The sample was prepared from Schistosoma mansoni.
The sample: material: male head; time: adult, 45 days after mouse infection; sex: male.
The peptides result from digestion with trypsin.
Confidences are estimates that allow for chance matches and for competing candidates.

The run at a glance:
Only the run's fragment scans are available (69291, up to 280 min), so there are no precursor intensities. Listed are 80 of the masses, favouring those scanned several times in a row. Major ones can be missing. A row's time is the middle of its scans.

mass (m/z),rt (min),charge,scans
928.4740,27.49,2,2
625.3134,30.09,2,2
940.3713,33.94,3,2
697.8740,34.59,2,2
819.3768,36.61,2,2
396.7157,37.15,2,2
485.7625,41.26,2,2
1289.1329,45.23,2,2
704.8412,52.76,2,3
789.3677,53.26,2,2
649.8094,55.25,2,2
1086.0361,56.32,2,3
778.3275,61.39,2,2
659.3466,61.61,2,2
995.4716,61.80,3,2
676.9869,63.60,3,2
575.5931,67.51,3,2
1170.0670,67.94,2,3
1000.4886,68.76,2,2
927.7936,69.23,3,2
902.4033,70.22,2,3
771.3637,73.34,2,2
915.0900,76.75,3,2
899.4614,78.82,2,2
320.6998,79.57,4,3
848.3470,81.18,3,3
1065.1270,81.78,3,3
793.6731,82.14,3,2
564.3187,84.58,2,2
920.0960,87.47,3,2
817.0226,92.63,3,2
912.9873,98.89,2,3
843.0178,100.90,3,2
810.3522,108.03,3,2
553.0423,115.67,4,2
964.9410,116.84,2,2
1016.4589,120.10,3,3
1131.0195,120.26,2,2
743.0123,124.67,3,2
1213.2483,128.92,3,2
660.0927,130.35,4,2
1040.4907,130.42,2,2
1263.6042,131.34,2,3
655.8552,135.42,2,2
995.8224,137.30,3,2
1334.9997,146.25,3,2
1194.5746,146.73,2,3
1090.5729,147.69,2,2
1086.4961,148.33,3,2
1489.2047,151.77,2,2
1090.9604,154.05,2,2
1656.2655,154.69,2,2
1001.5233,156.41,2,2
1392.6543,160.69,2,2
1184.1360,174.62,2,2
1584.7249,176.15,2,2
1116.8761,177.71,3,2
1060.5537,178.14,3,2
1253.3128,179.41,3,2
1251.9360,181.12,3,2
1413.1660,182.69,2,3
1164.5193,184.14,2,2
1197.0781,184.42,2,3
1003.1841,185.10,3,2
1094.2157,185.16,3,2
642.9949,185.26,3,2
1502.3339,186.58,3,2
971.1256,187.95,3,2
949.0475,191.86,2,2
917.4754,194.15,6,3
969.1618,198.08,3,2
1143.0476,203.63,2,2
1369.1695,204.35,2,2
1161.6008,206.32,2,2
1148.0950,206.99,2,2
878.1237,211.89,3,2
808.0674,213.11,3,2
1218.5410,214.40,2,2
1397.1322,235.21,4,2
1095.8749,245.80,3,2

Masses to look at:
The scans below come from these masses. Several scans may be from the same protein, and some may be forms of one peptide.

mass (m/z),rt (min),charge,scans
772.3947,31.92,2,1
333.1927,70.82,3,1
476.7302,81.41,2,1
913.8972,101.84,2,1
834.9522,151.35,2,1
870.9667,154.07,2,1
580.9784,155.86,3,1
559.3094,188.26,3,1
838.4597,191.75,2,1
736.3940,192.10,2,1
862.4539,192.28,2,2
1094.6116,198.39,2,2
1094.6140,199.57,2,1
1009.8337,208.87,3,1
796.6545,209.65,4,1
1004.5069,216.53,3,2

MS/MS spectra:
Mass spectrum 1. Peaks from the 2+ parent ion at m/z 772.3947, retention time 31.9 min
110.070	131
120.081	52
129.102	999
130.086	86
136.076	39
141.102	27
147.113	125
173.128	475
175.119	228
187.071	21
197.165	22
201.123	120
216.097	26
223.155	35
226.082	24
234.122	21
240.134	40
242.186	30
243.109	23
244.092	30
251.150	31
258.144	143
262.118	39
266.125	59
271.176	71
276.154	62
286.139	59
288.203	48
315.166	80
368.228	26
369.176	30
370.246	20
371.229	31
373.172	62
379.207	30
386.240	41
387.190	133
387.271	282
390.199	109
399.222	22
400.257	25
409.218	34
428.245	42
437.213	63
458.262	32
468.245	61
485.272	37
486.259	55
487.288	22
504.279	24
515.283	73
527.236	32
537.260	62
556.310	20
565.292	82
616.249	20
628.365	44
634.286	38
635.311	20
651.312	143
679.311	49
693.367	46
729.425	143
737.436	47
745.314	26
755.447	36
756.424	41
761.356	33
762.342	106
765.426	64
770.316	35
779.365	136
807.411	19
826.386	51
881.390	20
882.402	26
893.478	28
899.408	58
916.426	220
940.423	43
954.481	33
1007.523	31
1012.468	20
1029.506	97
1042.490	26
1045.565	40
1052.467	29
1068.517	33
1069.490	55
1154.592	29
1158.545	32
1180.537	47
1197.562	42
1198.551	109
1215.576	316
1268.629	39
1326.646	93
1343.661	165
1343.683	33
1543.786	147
Leading candidate: SLKGELHQNFNEK, probability 0.99
Protein: EF-hand domain-containing protein (A0A5K4FCA5)
Explained peaks: 110.070 is imm. H | 120.081 is imm. F | 129.102 is y1-H2O | 130.086 is y1-NH3 | 147.113 is y1 | 173.128 is a2 | 187.071 is int. GE | 201.123 is b2 | 216.097 is int. NE-CO | 223.155 is int. LH-CO | 226.082 is int. NE-H2O | 234.122 is int. NF-CO | 242.186 is int. LK | 243.109 is int. QN | 244.092 is int. NE | 251.150 is int. LH | 258.144 is y2-H2O | 262.118 is int. NF | 266.125 is int. HQ | 276.154 is y2 | 315.166 is int. KGE | 368.228 is b4-H2O | 373.172 is y3-NH3 | 379.207 is int. LHQ | 386.240 is b4 | 390.199 is y3 | 437.213 is int. GELH | 487.288 is a5 | 515.283 is b5 | 527.236 is int. HQNF | 537.260 is y4 | 628.365 is b6 | 634.286 is y5-NH3 | 651.312 is y5 | 761.356 is y6-H2O | 762.342 is y6-NH3 | 765.426 is b7 | 779.365 is y6 | 893.478 is b8 | 899.408 is y7-NH3 | 916.426 is y7 | 1007.523 is b9 | 1012.468 is y8-NH3 | 1029.506 is y8 | 1154.592 is b10 | 1158.545 is y9 | 1197.562 is y10-H2O | 1198.551 is y10-NH3 | 1215.576 is y10 | 1268.629 is b11 | 1326.646 is y11-NH3 | 1343.661 is y11 | 1543.786 is prec

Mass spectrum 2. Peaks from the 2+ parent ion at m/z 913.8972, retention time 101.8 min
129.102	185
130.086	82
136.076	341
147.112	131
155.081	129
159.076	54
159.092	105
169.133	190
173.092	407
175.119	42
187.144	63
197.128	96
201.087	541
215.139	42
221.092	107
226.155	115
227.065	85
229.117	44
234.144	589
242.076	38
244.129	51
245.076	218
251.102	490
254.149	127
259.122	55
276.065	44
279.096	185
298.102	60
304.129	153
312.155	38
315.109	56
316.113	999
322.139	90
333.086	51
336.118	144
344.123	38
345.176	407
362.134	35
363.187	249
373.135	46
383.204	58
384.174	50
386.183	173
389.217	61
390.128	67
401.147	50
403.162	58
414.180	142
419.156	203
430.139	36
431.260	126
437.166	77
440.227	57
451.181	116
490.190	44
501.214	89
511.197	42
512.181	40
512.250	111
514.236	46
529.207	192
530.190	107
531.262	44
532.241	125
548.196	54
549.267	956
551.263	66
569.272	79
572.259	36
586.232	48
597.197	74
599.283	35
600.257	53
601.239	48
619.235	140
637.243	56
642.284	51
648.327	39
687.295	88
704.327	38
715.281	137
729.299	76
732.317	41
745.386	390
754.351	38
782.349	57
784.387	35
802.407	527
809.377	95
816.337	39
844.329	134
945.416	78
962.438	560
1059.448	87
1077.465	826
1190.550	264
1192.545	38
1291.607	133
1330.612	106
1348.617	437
Leading candidate: AEDYGTIDC(cam)GPVWESK, probability 0.99
Protein: EF-hand domain-containing protein (A0A5K4FCA5)
Explained peaks: 129.102 is y1-H2O | 130.086 is y1-NH3 | 136.076 is imm. Y | 147.112 is y1 | 155.081 is int. GP | 159.076 is int. GT | 159.092 is imm. W | 169.133 is int. PV-CO | 173.092 is a2 | 187.144 is int. TI-CO | 197.128 is int. PV | 201.087 is b2 | 215.139 is int. TI | 221.092 is int. YG | 227.065 is int. ED-H2O | 229.117 is int. ID | 234.144 is y2 | 245.076 is int. ED | 251.102 is int. DY-CO | 254.149 is int. GPV | 276.065 is int. DC(cam) | 279.096 is int. DY | 298.102 is b3-H2O | 304.129 is int. YGT-H2O | 315.109 is int. C(cam)GP | 316.113 is b3 | 322.139 is int. YGT | 333.086 is int. DC(cam)G | 336.118 is int. DYG | 345.176 is y3-H2O | 363.187 is y3 | 383.204 is int. PVW | 403.162 is int. WES | 414.180 is int. C(cam)GPV | 430.139 is int. DC(cam)GP | 437.166 is int. DYGT | 440.227 is int. GPVW | 512.250 is int. PVWE | 532.241 is y4-NH3 | 549.267 is y4 | 599.283 is int. PVWES | 619.235 is b6-H2O | 637.243 is b6 | 732.317 is b7-H2O | 745.386 is y6 | 802.407 is y7 | 945.416 is y8-NH3 | 962.438 is y8 | 1059.448 is y9-H2O | 1077.465 is y9 | 1190.550 is y10 | 1291.607 is y11 | 1330.612 is y12-H2O | 1348.617 is y12

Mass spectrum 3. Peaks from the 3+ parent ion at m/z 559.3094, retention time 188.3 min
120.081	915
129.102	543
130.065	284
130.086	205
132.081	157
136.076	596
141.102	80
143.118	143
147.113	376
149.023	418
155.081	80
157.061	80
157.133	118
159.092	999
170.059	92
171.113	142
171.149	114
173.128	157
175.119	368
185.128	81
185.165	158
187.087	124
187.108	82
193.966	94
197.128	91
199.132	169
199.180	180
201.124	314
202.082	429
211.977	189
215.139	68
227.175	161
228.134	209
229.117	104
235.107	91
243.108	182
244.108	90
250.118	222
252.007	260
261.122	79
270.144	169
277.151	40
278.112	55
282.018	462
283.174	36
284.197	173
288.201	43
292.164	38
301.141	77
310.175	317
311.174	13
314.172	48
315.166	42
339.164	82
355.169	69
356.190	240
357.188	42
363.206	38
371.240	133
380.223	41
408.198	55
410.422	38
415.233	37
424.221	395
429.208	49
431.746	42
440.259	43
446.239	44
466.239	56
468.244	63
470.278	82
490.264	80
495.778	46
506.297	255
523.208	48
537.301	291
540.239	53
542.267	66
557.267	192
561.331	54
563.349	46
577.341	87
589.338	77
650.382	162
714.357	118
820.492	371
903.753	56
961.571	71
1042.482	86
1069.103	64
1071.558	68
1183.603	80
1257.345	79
Leading candidate: SNINQLWGLLINYK, probability 0.99
Protein: EF-hand domain-containing protein (A0A5K4FCA5)
Explained peaks: 129.102 is y1-H2O | 130.086 is y1-NH3 | 136.076 is imm. Y | 147.113 is y1 | 159.092 is imm. W | 202.082 is b2 | 284.197 is int. GLL | 292.164 is y2-H2O | 310.175 is y2 | 315.166 is b3 | 356.190 is int. INQ | 424.221 is y3 | 429.208 is b4 | 470.278 is int. LWGL | 537.301 is y4 | 540.239 is b5-NH3 | 542.267 is int. NQLW | 557.267 is b5 | 650.382 is y5 | 820.492 is y7

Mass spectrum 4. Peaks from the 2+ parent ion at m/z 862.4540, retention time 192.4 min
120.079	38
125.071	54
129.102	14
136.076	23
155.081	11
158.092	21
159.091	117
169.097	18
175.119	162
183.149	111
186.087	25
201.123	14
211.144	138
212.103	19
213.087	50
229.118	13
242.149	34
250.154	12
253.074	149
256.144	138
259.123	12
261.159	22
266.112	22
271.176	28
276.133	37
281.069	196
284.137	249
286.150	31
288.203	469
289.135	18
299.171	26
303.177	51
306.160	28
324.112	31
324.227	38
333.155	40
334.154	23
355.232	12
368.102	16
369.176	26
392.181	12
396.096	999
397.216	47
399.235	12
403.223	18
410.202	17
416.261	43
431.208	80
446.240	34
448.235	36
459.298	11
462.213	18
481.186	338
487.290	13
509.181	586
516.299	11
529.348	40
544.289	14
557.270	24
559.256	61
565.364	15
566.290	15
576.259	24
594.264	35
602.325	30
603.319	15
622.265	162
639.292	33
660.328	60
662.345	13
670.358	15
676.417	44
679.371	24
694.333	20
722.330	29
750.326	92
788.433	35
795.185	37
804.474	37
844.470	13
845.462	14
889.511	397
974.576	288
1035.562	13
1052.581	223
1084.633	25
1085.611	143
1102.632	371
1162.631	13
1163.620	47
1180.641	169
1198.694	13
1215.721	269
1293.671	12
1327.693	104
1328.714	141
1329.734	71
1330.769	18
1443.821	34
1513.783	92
Leading candidate: C(pyrocam)HDLLQIGQFLIQR, probability 0.75
Protein: EF-hand domain-containing protein (A0A5K4FCA5), if the peptide is right
Explained peaks: 120.079 is imm. F | 158.092 is y1-NH3 | 175.119 is y1 | 186.087 is int. GQ | 201.123 is int. DL-CO | 229.118 is int. DL | 242.149 is int. LQ | 253.074 is a2 | 261.159 is int. FL | 276.133 is int. QF | 281.069 is b2 | 286.150 is y2-NH3 | 299.171 is int. QIG | 303.177 is y2 | 333.155 is int. GQF | 355.232 is int. LLQ | 368.102 is a3 | 396.096 is b3 | 399.235 is y3-NH3 | 416.261 is y3 | 446.240 is int. IGQF | 481.186 is a4 | 509.181 is b4 | 529.348 is y4 | 622.265 is b5 | 676.417 is y5 | 722.330 is a6 | 750.326 is b6 | 804.474 is y6 | 844.470 is y7-NH3 | 974.576 is y8 | 1085.611 is y9-NH3 | 1102.632 is y9 | 1198.694 is y10-NH3 | 1215.721 is y10 | 1443.821 is y12

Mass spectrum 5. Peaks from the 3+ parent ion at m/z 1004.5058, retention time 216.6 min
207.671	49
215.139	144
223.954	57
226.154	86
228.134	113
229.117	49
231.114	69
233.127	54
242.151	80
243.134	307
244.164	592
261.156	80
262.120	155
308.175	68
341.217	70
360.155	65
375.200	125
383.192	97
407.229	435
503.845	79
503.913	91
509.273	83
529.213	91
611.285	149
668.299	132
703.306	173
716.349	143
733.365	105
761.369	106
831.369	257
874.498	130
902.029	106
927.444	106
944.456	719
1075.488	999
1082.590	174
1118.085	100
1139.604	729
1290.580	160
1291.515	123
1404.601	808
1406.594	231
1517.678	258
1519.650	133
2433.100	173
Leading candidate: LDTSGHGYLMVDDILEIGTSLFNIYPK, probability 0.90
Protein: EF-hand domain-containing protein (A0A5K4FCA5)
Explained peaks: 215.139 is int. LE-CO | 226.154 is y2-H2O | 228.134 is int. NI | 229.117 is b2 | 231.114 is int. MV | 243.134 is int. LE | 244.164 is y2 | 262.120 is int. FN | 375.200 is int. LFN | 407.229 is y3 | 611.285 is b6 | 668.299 is b7 | 831.369 is b8 | 944.456 is b9 | 1075.488 is b10 | 1082.590 is y9 | 1139.604 is y10 | 1404.601 is b13 | 1517.678 is b14

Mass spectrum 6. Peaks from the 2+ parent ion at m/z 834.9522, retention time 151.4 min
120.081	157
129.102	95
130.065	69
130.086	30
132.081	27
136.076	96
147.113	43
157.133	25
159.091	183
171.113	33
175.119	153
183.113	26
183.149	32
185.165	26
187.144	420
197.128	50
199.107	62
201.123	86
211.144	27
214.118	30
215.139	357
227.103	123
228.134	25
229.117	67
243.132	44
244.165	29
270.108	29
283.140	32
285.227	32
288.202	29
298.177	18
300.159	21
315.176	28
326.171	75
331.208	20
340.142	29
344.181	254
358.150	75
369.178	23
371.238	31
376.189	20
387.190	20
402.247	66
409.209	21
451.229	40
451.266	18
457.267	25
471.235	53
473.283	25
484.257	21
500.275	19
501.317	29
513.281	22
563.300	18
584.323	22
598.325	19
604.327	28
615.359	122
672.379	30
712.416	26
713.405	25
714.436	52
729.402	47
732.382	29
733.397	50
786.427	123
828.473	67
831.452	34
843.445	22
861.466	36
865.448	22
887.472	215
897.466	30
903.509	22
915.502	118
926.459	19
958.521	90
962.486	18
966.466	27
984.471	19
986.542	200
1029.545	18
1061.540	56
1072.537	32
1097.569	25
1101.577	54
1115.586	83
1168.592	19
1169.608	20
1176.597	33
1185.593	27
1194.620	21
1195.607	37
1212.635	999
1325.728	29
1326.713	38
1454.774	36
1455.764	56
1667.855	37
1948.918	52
Leading candidate: TIELPEVTGGPTWIR, probability 0.99
Protein: EF-hand domain-containing protein (A0A5K4FCA5)
Explained peaks: 159.091 is imm. W | 175.119 is y1 | 183.113 is int. VT-H2O | 183.149 is int. LP-CO | 187.144 is a2 | 197.128 is b2-H2O | 199.107 is int. PT | 201.123 is int. VT | 211.144 is int. LP | 215.139 is b2 | 227.103 is int. PE | 229.117 is int. EV | 243.132 is int. IE | 288.202 is y2 | 326.171 is b3-H2O | 344.181 is b3 | 387.190 is int. EVTG | 457.267 is b4 | 672.379 is y5 | 729.402 is y6 | 786.427 is y7 | 887.472 is y8 | 986.542 is y9 | 1097.569 is y10-H2O | 1115.586 is y10 | 1194.620 is y11-H2O | 1195.607 is b12 | 1212.635 is y11 | 1325.728 is y12 | 1454.774 is y13
Probable co-eluting peptide: LGVSANSVHGYVIGEHGDSSVAVWSNVNVAGVR, charge 4, m/z 834.92; its peaks: 171.113 is b2 | 331.208 is y3 | 402.247 is y4 | 501.317 is y5 | 615.359 is y6 | 828.473 is y8 | 865.448 is b9 | 915.502 is y9 | 1101.577 is y10

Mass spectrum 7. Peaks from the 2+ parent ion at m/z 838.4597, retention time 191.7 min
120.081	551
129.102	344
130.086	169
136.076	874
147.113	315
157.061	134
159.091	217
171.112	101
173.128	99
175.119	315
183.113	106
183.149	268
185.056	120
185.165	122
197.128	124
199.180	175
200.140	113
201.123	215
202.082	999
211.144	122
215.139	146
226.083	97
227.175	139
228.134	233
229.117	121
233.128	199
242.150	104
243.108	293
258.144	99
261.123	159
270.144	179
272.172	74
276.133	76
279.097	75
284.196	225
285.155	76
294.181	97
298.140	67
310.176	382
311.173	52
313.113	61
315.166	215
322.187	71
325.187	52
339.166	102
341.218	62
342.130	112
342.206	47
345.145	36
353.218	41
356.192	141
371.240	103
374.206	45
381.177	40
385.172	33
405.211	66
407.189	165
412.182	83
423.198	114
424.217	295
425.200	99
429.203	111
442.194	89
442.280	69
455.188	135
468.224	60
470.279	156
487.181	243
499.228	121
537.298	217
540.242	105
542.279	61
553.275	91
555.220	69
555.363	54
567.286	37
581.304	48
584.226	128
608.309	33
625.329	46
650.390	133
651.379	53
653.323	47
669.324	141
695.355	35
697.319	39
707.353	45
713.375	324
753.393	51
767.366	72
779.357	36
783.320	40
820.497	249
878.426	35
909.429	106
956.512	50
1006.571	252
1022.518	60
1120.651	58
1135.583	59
Same neutral mass as scan 3, in a different charge state, but 3 min later. The peaks in common include that scan's b3, b4, y1, y2, y3, y4, y5 and y7.
Leading candidate: SNINQLWGLLINYK, probability 0.99
Protein: EF-hand domain-containing protein (A0A5K4FCA5)
Explained peaks: 129.102 is y1-H2O | 130.086 is y1-NH3 | 136.076 is imm. Y | 147.113 is y1 | 159.091 is imm. W | 185.056 is b2-NH3 | 202.082 is b2 | 284.196 is int. GLL | 298.140 is b3-NH3 | 310.176 is y2 | 315.166 is b3 | 341.218 is int. LIN | 356.192 is int. INQ | 407.189 is y3-NH3 | 412.182 is b4-NH3 | 424.217 is y3 | 429.203 is b4 | 470.279 is int. LWGL | 537.298 is y4 | 540.242 is b5-NH3 | 650.390 is y5 | 653.323 is b6-NH3 | 820.497 is y7 | 1006.571 is y8

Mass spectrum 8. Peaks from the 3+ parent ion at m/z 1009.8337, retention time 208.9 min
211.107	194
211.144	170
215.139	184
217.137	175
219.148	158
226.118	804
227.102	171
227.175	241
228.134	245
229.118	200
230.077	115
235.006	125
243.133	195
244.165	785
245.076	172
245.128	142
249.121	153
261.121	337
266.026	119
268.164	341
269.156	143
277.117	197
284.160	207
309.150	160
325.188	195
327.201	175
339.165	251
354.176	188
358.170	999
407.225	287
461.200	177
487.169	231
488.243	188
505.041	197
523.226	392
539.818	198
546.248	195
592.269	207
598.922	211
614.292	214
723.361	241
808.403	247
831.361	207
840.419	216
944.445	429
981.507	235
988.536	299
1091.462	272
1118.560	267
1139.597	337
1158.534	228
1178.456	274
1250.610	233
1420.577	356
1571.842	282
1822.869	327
Compared with scan 5, the neutral mass is about 15.98 Da heavier. Shared peaks include scan 5's b2, b8, b9, y2, y3 and y10. Shifted by that mass: that scan's b10 to 1091.462, b13 to 1420.577.
Leading candidate: LDTSGHGYLM(ox)VDDILEIGTSLFNIYPK, probability 0.90
Protein: EF-hand domain-containing protein (A0A5K4FCA5)
Explained peaks: 211.107 is b2-H2O | 229.118 is b2 | 244.165 is y2 | 407.225 is y3 | 546.248 is b10²⁺ | 831.361 is b8 | 944.445 is b9 | 1091.462 is b10 | 1139.597 is y10 | 1420.577 is b13

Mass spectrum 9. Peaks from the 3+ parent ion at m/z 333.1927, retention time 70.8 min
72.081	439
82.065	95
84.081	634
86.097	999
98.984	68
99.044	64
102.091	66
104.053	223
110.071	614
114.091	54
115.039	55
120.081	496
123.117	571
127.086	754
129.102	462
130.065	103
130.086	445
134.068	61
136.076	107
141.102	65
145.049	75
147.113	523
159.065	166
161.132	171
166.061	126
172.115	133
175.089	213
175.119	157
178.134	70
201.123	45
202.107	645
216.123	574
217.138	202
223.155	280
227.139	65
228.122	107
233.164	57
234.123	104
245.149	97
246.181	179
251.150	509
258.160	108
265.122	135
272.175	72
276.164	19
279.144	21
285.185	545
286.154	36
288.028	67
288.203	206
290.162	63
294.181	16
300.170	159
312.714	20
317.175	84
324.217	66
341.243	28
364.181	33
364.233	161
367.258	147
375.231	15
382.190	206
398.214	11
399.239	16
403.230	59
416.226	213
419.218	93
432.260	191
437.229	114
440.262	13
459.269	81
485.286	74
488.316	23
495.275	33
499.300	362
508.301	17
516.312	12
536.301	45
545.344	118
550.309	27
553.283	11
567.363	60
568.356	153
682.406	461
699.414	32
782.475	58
Leading candidate: AMLHIWVK, probability 0.99
Protein: EF-hand domain-containing protein (A0A5K4FCA5)
Explained peaks: 72.081 is imm. V | 84.081 is imm. K-NH3 | 86.097 is imm. L/I | 104.053 is imm. M | 110.071 is imm. H | 129.102 is y1-H2O | 130.086 is y1-NH3 | 147.113 is y1 | 175.089 is a2 | 246.181 is y2 | 364.233 is int. LHI | 382.190 is int. MLH | 399.239 is int. IWV | 432.260 is y3 | 437.229 is int. HIW | 495.275 is int. MLHI | 536.301 is int. HIWV | 545.344 is y4 | 682.406 is y5

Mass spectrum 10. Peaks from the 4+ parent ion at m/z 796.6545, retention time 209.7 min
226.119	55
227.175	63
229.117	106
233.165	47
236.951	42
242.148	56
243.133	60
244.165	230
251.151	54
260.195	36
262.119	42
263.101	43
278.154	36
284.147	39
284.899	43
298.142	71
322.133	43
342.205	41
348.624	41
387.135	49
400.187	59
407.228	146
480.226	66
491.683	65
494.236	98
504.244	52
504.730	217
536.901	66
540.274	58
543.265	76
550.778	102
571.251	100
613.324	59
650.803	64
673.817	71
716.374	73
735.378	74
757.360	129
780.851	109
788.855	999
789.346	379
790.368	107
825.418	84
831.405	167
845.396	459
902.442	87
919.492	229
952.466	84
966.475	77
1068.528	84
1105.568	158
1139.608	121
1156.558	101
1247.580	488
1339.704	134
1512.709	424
Relative to scan 8, the neutral mass is about 156.11 Da heavier. Recurring here: that scan's y2, y3 and y10. Shifted by that mass: that scan's b10 to 1247.580 (b11 here).
Leading candidate: RLDTSGHGYLM(ox)VDDILEIGTSLFNIYPK, probability 0.90
Protein: EF-hand domain-containing protein (A0A5K4FCA5)
Explained peaks: 227.175 is int. IL | 229.117 is int. LD | 243.133 is int. LE | 244.165 is y2 | 262.119 is int. FN | 342.205 is int. DIL | 407.228 is y3 | 494.236 is b9²⁺ | 550.778 is b10²⁺ | 788.855 is b14²⁺ | 845.396 is b15²⁺ | 919.492 is y16²⁺ | 1139.608 is y10 | 1247.580 is b11 | 1512.709 is b14-CH4SO

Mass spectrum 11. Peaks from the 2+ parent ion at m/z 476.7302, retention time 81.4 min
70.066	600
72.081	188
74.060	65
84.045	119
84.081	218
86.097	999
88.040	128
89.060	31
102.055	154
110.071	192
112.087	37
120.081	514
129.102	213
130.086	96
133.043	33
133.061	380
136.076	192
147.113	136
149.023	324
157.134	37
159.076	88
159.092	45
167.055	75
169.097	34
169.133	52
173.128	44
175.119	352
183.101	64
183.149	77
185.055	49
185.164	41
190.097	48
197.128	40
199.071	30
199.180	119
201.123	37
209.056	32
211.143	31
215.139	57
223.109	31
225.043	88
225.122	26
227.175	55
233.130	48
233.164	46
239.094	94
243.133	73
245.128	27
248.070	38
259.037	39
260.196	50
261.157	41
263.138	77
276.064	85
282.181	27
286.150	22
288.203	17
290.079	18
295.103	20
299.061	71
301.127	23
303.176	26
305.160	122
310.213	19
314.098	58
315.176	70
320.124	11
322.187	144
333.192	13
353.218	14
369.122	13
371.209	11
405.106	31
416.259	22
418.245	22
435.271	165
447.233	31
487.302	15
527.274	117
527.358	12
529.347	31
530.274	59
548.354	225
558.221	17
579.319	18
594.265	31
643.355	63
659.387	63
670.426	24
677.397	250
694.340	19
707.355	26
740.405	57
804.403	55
Leading candidate: DC(cam)ELIFR, probability 0.99
Protein: EF-hand domain-containing protein (A0A5K4FCA5)
Explained peaks: 84.045 is imm. E-H2O | 86.097 is imm. L/I | 88.040 is a1 | 102.055 is imm. E | 112.087 is imm. R-NH3 | 120.081 is imm. F | 133.043 is imm. C(cam) | 175.119 is y1 | 248.070 is a2 | 276.064 is b2 | 305.160 is y2-NH3 | 322.187 is y2 | 405.106 is b3 | 418.245 is y3-NH3 | 435.271 is y3 | 548.354 is y4 | 659.387 is y5-H2O | 677.397 is y5

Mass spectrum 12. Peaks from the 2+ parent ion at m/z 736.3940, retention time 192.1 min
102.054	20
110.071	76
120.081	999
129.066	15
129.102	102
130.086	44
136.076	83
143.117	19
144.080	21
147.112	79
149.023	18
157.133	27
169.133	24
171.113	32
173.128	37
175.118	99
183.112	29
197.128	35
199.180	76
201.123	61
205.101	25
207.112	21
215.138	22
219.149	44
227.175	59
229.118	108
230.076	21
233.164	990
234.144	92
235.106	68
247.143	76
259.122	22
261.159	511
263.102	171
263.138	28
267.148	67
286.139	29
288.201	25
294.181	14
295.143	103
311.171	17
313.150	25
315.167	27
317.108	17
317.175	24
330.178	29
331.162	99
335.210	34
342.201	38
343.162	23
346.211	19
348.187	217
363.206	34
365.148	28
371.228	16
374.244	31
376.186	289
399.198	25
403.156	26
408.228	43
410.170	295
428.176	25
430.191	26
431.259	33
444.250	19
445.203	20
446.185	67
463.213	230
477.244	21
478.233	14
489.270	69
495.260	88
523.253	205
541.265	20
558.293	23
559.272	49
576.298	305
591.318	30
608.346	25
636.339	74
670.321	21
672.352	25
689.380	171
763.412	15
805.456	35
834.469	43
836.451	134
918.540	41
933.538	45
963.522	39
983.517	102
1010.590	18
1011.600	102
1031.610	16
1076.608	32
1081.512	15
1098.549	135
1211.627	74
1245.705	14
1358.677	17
Leading candidate: IFIDFFILDNSK, probability 0.99
Protein: EF-hand domain-containing protein (A0A5K4FCA5)
Explained peaks: 120.081 is imm. F | 129.102 is y1-H2O | 130.086 is y1-NH3 | 147.112 is y1 | 199.180 is int. IL-CO | 201.123 is int. ID-CO | 227.175 is int. IL | 229.118 is int. ID | 230.076 is int. DN | 233.164 is a2 | 234.144 is y2 | 235.106 is int. DF-CO | 261.159 is b2 | 263.102 is int. DF | 267.148 is int. FF-CO | 295.143 is int. FF | 317.108 is int. DNS | 330.178 is y3-H2O | 331.162 is y3-NH3 | 342.201 is int. ILD | 343.162 is int. LDN | 348.187 is y3 | 374.244 is b3 | 376.186 is int. FID | 408.228 is int. FFI | 410.170 is int. DFF | 430.191 is int. LDNS | 445.203 is y4-H2O | 446.185 is y4-NH3 | 463.213 is y4 | 489.270 is b4 | 523.253 is int. FIDF | 541.265 is y9-NH3²⁺ | 558.293 is y5-H2O | 559.272 is y5-NH3 | 576.298 is y5 | 608.346 is a5 | 636.339 is b5 | 672.352 is y6-NH3 | 689.380 is y6 | 836.451 is y7 | 983.517 is y8 | 1081.512 is y9-NH3 | 1098.549 is y9 | 1211.627 is y10

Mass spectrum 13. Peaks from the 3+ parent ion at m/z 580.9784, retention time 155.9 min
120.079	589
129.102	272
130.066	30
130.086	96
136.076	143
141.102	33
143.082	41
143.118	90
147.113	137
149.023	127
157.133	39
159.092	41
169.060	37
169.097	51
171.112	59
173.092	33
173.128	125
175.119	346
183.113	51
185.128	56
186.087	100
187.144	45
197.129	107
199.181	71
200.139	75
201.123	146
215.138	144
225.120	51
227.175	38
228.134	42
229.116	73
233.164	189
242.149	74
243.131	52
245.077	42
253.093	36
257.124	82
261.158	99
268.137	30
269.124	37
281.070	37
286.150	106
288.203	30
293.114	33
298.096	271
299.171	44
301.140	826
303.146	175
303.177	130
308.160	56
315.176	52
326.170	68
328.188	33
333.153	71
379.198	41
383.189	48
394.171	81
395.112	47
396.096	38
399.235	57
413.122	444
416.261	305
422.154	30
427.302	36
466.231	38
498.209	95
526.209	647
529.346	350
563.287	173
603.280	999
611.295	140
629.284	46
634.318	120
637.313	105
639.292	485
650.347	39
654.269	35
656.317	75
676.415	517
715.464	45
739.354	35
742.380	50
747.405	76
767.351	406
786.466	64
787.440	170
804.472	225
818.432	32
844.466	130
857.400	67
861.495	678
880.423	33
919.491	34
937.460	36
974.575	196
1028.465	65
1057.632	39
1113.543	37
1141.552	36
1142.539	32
Leading candidate: C(cam)HDLLQIGQFLIQR, probability 0.99
Protein: EF-hand domain-containing protein (A0A5K4FCA5)
Explained peaks: 120.079 is imm. F | 143.118 is int. IG-CO | 171.112 is int. IG | 175.119 is y1 | 186.087 is int. GQ | 199.181 is int. LL-CO | 201.123 is int. DL-CO | 227.175 is int. LL | 229.116 is int. DL | 233.164 is int. FL-CO | 242.149 is int. LQ | 253.093 is int. HD | 261.158 is int. FL | 286.150 is y2-NH3 | 298.096 is b2 | 299.171 is int. QIG | 303.177 is y2 | 333.153 is int. GQF | 395.112 is b3-H2O | 399.235 is y3-NH3 | 413.122 is b3 | 416.261 is y3 | 498.209 is a4 | 526.209 is b4 | 529.346 is y4 | 611.295 is a5 | 639.292 is b5 | 676.415 is y5 | 739.354 is a6 | 767.351 is b6 | 787.440 is y6-NH3 | 804.472 is y6 | 844.466 is y7-NH3 | 861.495 is y7 | 937.460 is b8 | 974.575 is y8

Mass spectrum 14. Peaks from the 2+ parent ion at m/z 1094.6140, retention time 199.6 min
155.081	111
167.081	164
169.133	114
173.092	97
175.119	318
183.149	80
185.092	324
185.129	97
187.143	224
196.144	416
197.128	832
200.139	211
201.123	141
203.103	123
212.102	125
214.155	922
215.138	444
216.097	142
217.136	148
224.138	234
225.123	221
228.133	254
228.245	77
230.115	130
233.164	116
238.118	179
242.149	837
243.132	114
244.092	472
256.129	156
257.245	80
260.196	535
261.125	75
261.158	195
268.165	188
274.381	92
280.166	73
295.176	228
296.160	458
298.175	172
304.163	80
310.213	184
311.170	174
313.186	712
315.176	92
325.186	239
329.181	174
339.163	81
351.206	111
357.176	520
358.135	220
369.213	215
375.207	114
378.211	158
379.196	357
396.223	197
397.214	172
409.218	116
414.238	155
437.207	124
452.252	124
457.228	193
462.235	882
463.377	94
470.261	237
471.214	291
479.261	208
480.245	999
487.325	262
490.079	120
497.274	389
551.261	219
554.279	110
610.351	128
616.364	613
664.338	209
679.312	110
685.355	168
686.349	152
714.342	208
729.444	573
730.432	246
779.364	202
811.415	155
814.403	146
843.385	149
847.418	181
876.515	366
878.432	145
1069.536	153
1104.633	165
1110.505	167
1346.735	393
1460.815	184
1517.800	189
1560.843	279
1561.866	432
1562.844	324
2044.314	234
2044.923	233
Leading candidate: QLATTITINENLFIENLLK, probability 0.99
Protein: EF-hand domain-containing protein (A0A5K4FCA5)
Explained peaks: 214.155 is a2 | 224.138 is b2-H2O | 225.123 is b2-NH3 | 242.149 is b2 | 260.196 is y2 | 295.176 is b3-H2O | 296.160 is b3-NH3 | 311.170 is int. TIN-H2O | 313.186 is b3 | 329.181 is int. TIN | 339.163 is int. INE-H2O | 357.176 is int. INE | 358.135 is int. NEN | 396.223 is b4-H2O | 397.214 is b4-NH3 | 414.238 is b4 | 470.261 is int. IENL | 487.325 is y4 | 497.274 is b5-H2O | 610.351 is b6-H2O | 616.364 is y5 | 729.444 is y6 | 876.515 is y7 | 1346.735 is y11 | 1560.843 is y13

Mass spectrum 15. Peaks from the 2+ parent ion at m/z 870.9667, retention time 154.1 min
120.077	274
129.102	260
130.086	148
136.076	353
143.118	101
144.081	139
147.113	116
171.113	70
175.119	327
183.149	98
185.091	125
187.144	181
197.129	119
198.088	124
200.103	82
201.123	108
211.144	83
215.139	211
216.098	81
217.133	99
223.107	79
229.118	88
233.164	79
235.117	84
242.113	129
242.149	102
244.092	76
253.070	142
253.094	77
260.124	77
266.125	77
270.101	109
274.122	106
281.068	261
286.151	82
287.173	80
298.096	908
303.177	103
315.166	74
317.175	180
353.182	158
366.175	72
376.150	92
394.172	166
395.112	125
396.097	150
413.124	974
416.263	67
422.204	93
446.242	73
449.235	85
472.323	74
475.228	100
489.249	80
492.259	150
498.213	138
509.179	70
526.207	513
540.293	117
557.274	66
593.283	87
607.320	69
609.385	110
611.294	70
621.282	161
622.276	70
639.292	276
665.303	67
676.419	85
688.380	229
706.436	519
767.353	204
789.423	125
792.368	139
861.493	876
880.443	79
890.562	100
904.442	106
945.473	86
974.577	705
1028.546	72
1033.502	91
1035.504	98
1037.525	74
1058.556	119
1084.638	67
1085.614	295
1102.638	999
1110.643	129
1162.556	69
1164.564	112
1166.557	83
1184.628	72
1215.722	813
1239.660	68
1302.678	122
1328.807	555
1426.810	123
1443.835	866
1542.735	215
Same neutral mass as scan 13, in a different charge state, but 2 min earlier. The peaks in common include that scan's b5, b6, y1, y2, y3, y5, y7 and y8.
Leading candidate: C(cam)HDLLQIGQFLIQR, probability 0.99
Protein: EF-hand domain-containing protein (A0A5K4FCA5)
Explained peaks: 143.118 is int. IG-CO | 171.113 is int. IG | 175.119 is y1 | 201.123 is int. DL-CO | 229.118 is int. DL | 242.149 is int. LQ | 253.094 is int. HD | 270.101 is a2 | 286.151 is y2-NH3 | 298.096 is b2 | 303.177 is y2 | 366.175 is int. HDL | 395.112 is b3-H2O | 413.124 is b3 | 416.263 is y3 | 446.242 is int. IGQF | 498.213 is a4 | 526.207 is b4 | 611.294 is a5 | 621.282 is b5-H2O | 639.292 is b5 | 676.419 is y5 | 767.353 is b6 | 861.493 is y7 | 880.443 is b7 | 974.577 is y8 | 1085.614 is y9-NH3 | 1102.638 is y9 | 1215.722 is y10 | 1328.807 is y11 | 1426.810 is y12-NH3 | 1443.835 is y12

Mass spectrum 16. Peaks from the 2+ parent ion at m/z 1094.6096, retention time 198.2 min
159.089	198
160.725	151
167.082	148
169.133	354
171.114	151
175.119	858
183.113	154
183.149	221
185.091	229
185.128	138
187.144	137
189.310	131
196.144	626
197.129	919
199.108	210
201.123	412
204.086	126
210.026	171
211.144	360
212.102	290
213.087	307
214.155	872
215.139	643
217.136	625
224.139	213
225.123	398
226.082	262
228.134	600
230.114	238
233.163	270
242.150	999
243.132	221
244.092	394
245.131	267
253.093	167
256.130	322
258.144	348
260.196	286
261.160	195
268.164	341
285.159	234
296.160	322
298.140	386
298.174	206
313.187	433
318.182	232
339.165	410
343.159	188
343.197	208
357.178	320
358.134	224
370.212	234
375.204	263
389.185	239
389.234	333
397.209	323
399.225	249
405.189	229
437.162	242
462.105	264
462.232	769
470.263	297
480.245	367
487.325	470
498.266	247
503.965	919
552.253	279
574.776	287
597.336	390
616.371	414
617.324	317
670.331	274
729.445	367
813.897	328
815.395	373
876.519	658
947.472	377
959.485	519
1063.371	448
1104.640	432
Same precursor as scan 14. The peaks in common include scan 14's b2, b3, y2, y4, y5, y6 and y7.
Leading candidate: QLATTITINENLFIENLLK, probability 0.90
Protein: EF-hand domain-containing protein (A0A5K4FCA5)
Explained peaks: 214.155 is a2 | 224.139 is b2-H2O | 225.123 is b2-NH3 | 242.150 is b2 | 260.196 is y2 | 296.160 is b3-NH3 | 313.187 is b3 | 339.165 is int. INE-H2O | 357.178 is int. INE | 358.134 is int. NEN | 375.204 is int. NLF | 397.209 is b4-NH3 | 470.263 is int. IENL | 487.325 is y4 | 616.371 is y5 | 729.445 is y6 | 876.519 is y7

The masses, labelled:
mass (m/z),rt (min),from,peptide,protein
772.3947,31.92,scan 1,SLKGELHQNFNEK,EF-hand domain-containing protein (A0A5K4FCA5)
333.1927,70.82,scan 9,AMLHIWVK,EF-hand domain-containing protein (A0A5K4FCA5)
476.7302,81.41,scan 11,DC(cam)ELIFR,EF-hand domain-containing protein (A0A5K4FCA5)
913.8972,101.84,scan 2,AEDYGTIDC(cam)GPVWESK,EF-hand domain-containing protein (A0A5K4FCA5)
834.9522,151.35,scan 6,TIELPEVTGGPTWIR,EF-hand domain-containing protein (A0A5K4FCA5)
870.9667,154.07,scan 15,C(cam)HDLLQIGQFLIQR,EF-hand domain-containing protein (A0A5K4FCA5)
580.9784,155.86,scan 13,C(cam)HDLLQIGQFLIQR,EF-hand domain-containing protein (A0A5K4FCA5)
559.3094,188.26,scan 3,SNINQLWGLLINYK,EF-hand domain-containing protein (A0A5K4FCA5)
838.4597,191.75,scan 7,SNINQLWGLLINYK,EF-hand domain-containing protein (A0A5K4FCA5)
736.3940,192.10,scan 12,IFIDFFILDNSK,EF-hand domain-containing protein (A0A5K4FCA5)
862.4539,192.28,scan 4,C(pyrocam)HDLLQIGQFLIQR (uncertain),"EF-hand domain-containing protein (A0A5K4FCA5), if the peptide is right"
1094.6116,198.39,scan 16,QLATTITINENLFIENLLK,EF-hand domain-containing protein (A0A5K4FCA5)
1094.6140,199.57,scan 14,QLATTITINENLFIENLLK,EF-hand domain-containing protein (A0A5K4FCA5)
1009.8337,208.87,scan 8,LDTSGHGYLM(ox)VDDILEIGTSLFNIYPK,EF-hand domain-containing protein (A0A5K4FCA5)
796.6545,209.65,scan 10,RLDTSGHGYLM(ox)VDDILEIGTSLFNIYPK,EF-hand domain-containing protein (A0A5K4FCA5)
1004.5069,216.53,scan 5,LDTSGHGYLMVDDILEIGTSLFNIYPK,EF-hand domain-containing protein (A0A5K4FCA5)

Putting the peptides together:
- Scans 1, 2, 3, 5, 6, 7, 8, 9, 10, 11, 12, 13, 14, 15 and 16: 11 peptides of EF-hand domain-containing protein (A0A5K4FCA5). These scans cover residues 2-16, 24-51, 79-110, 145-151, 167-192, 194-209, 227-240 and 254-261 of its 386 residues. Scan 4 may belong here too.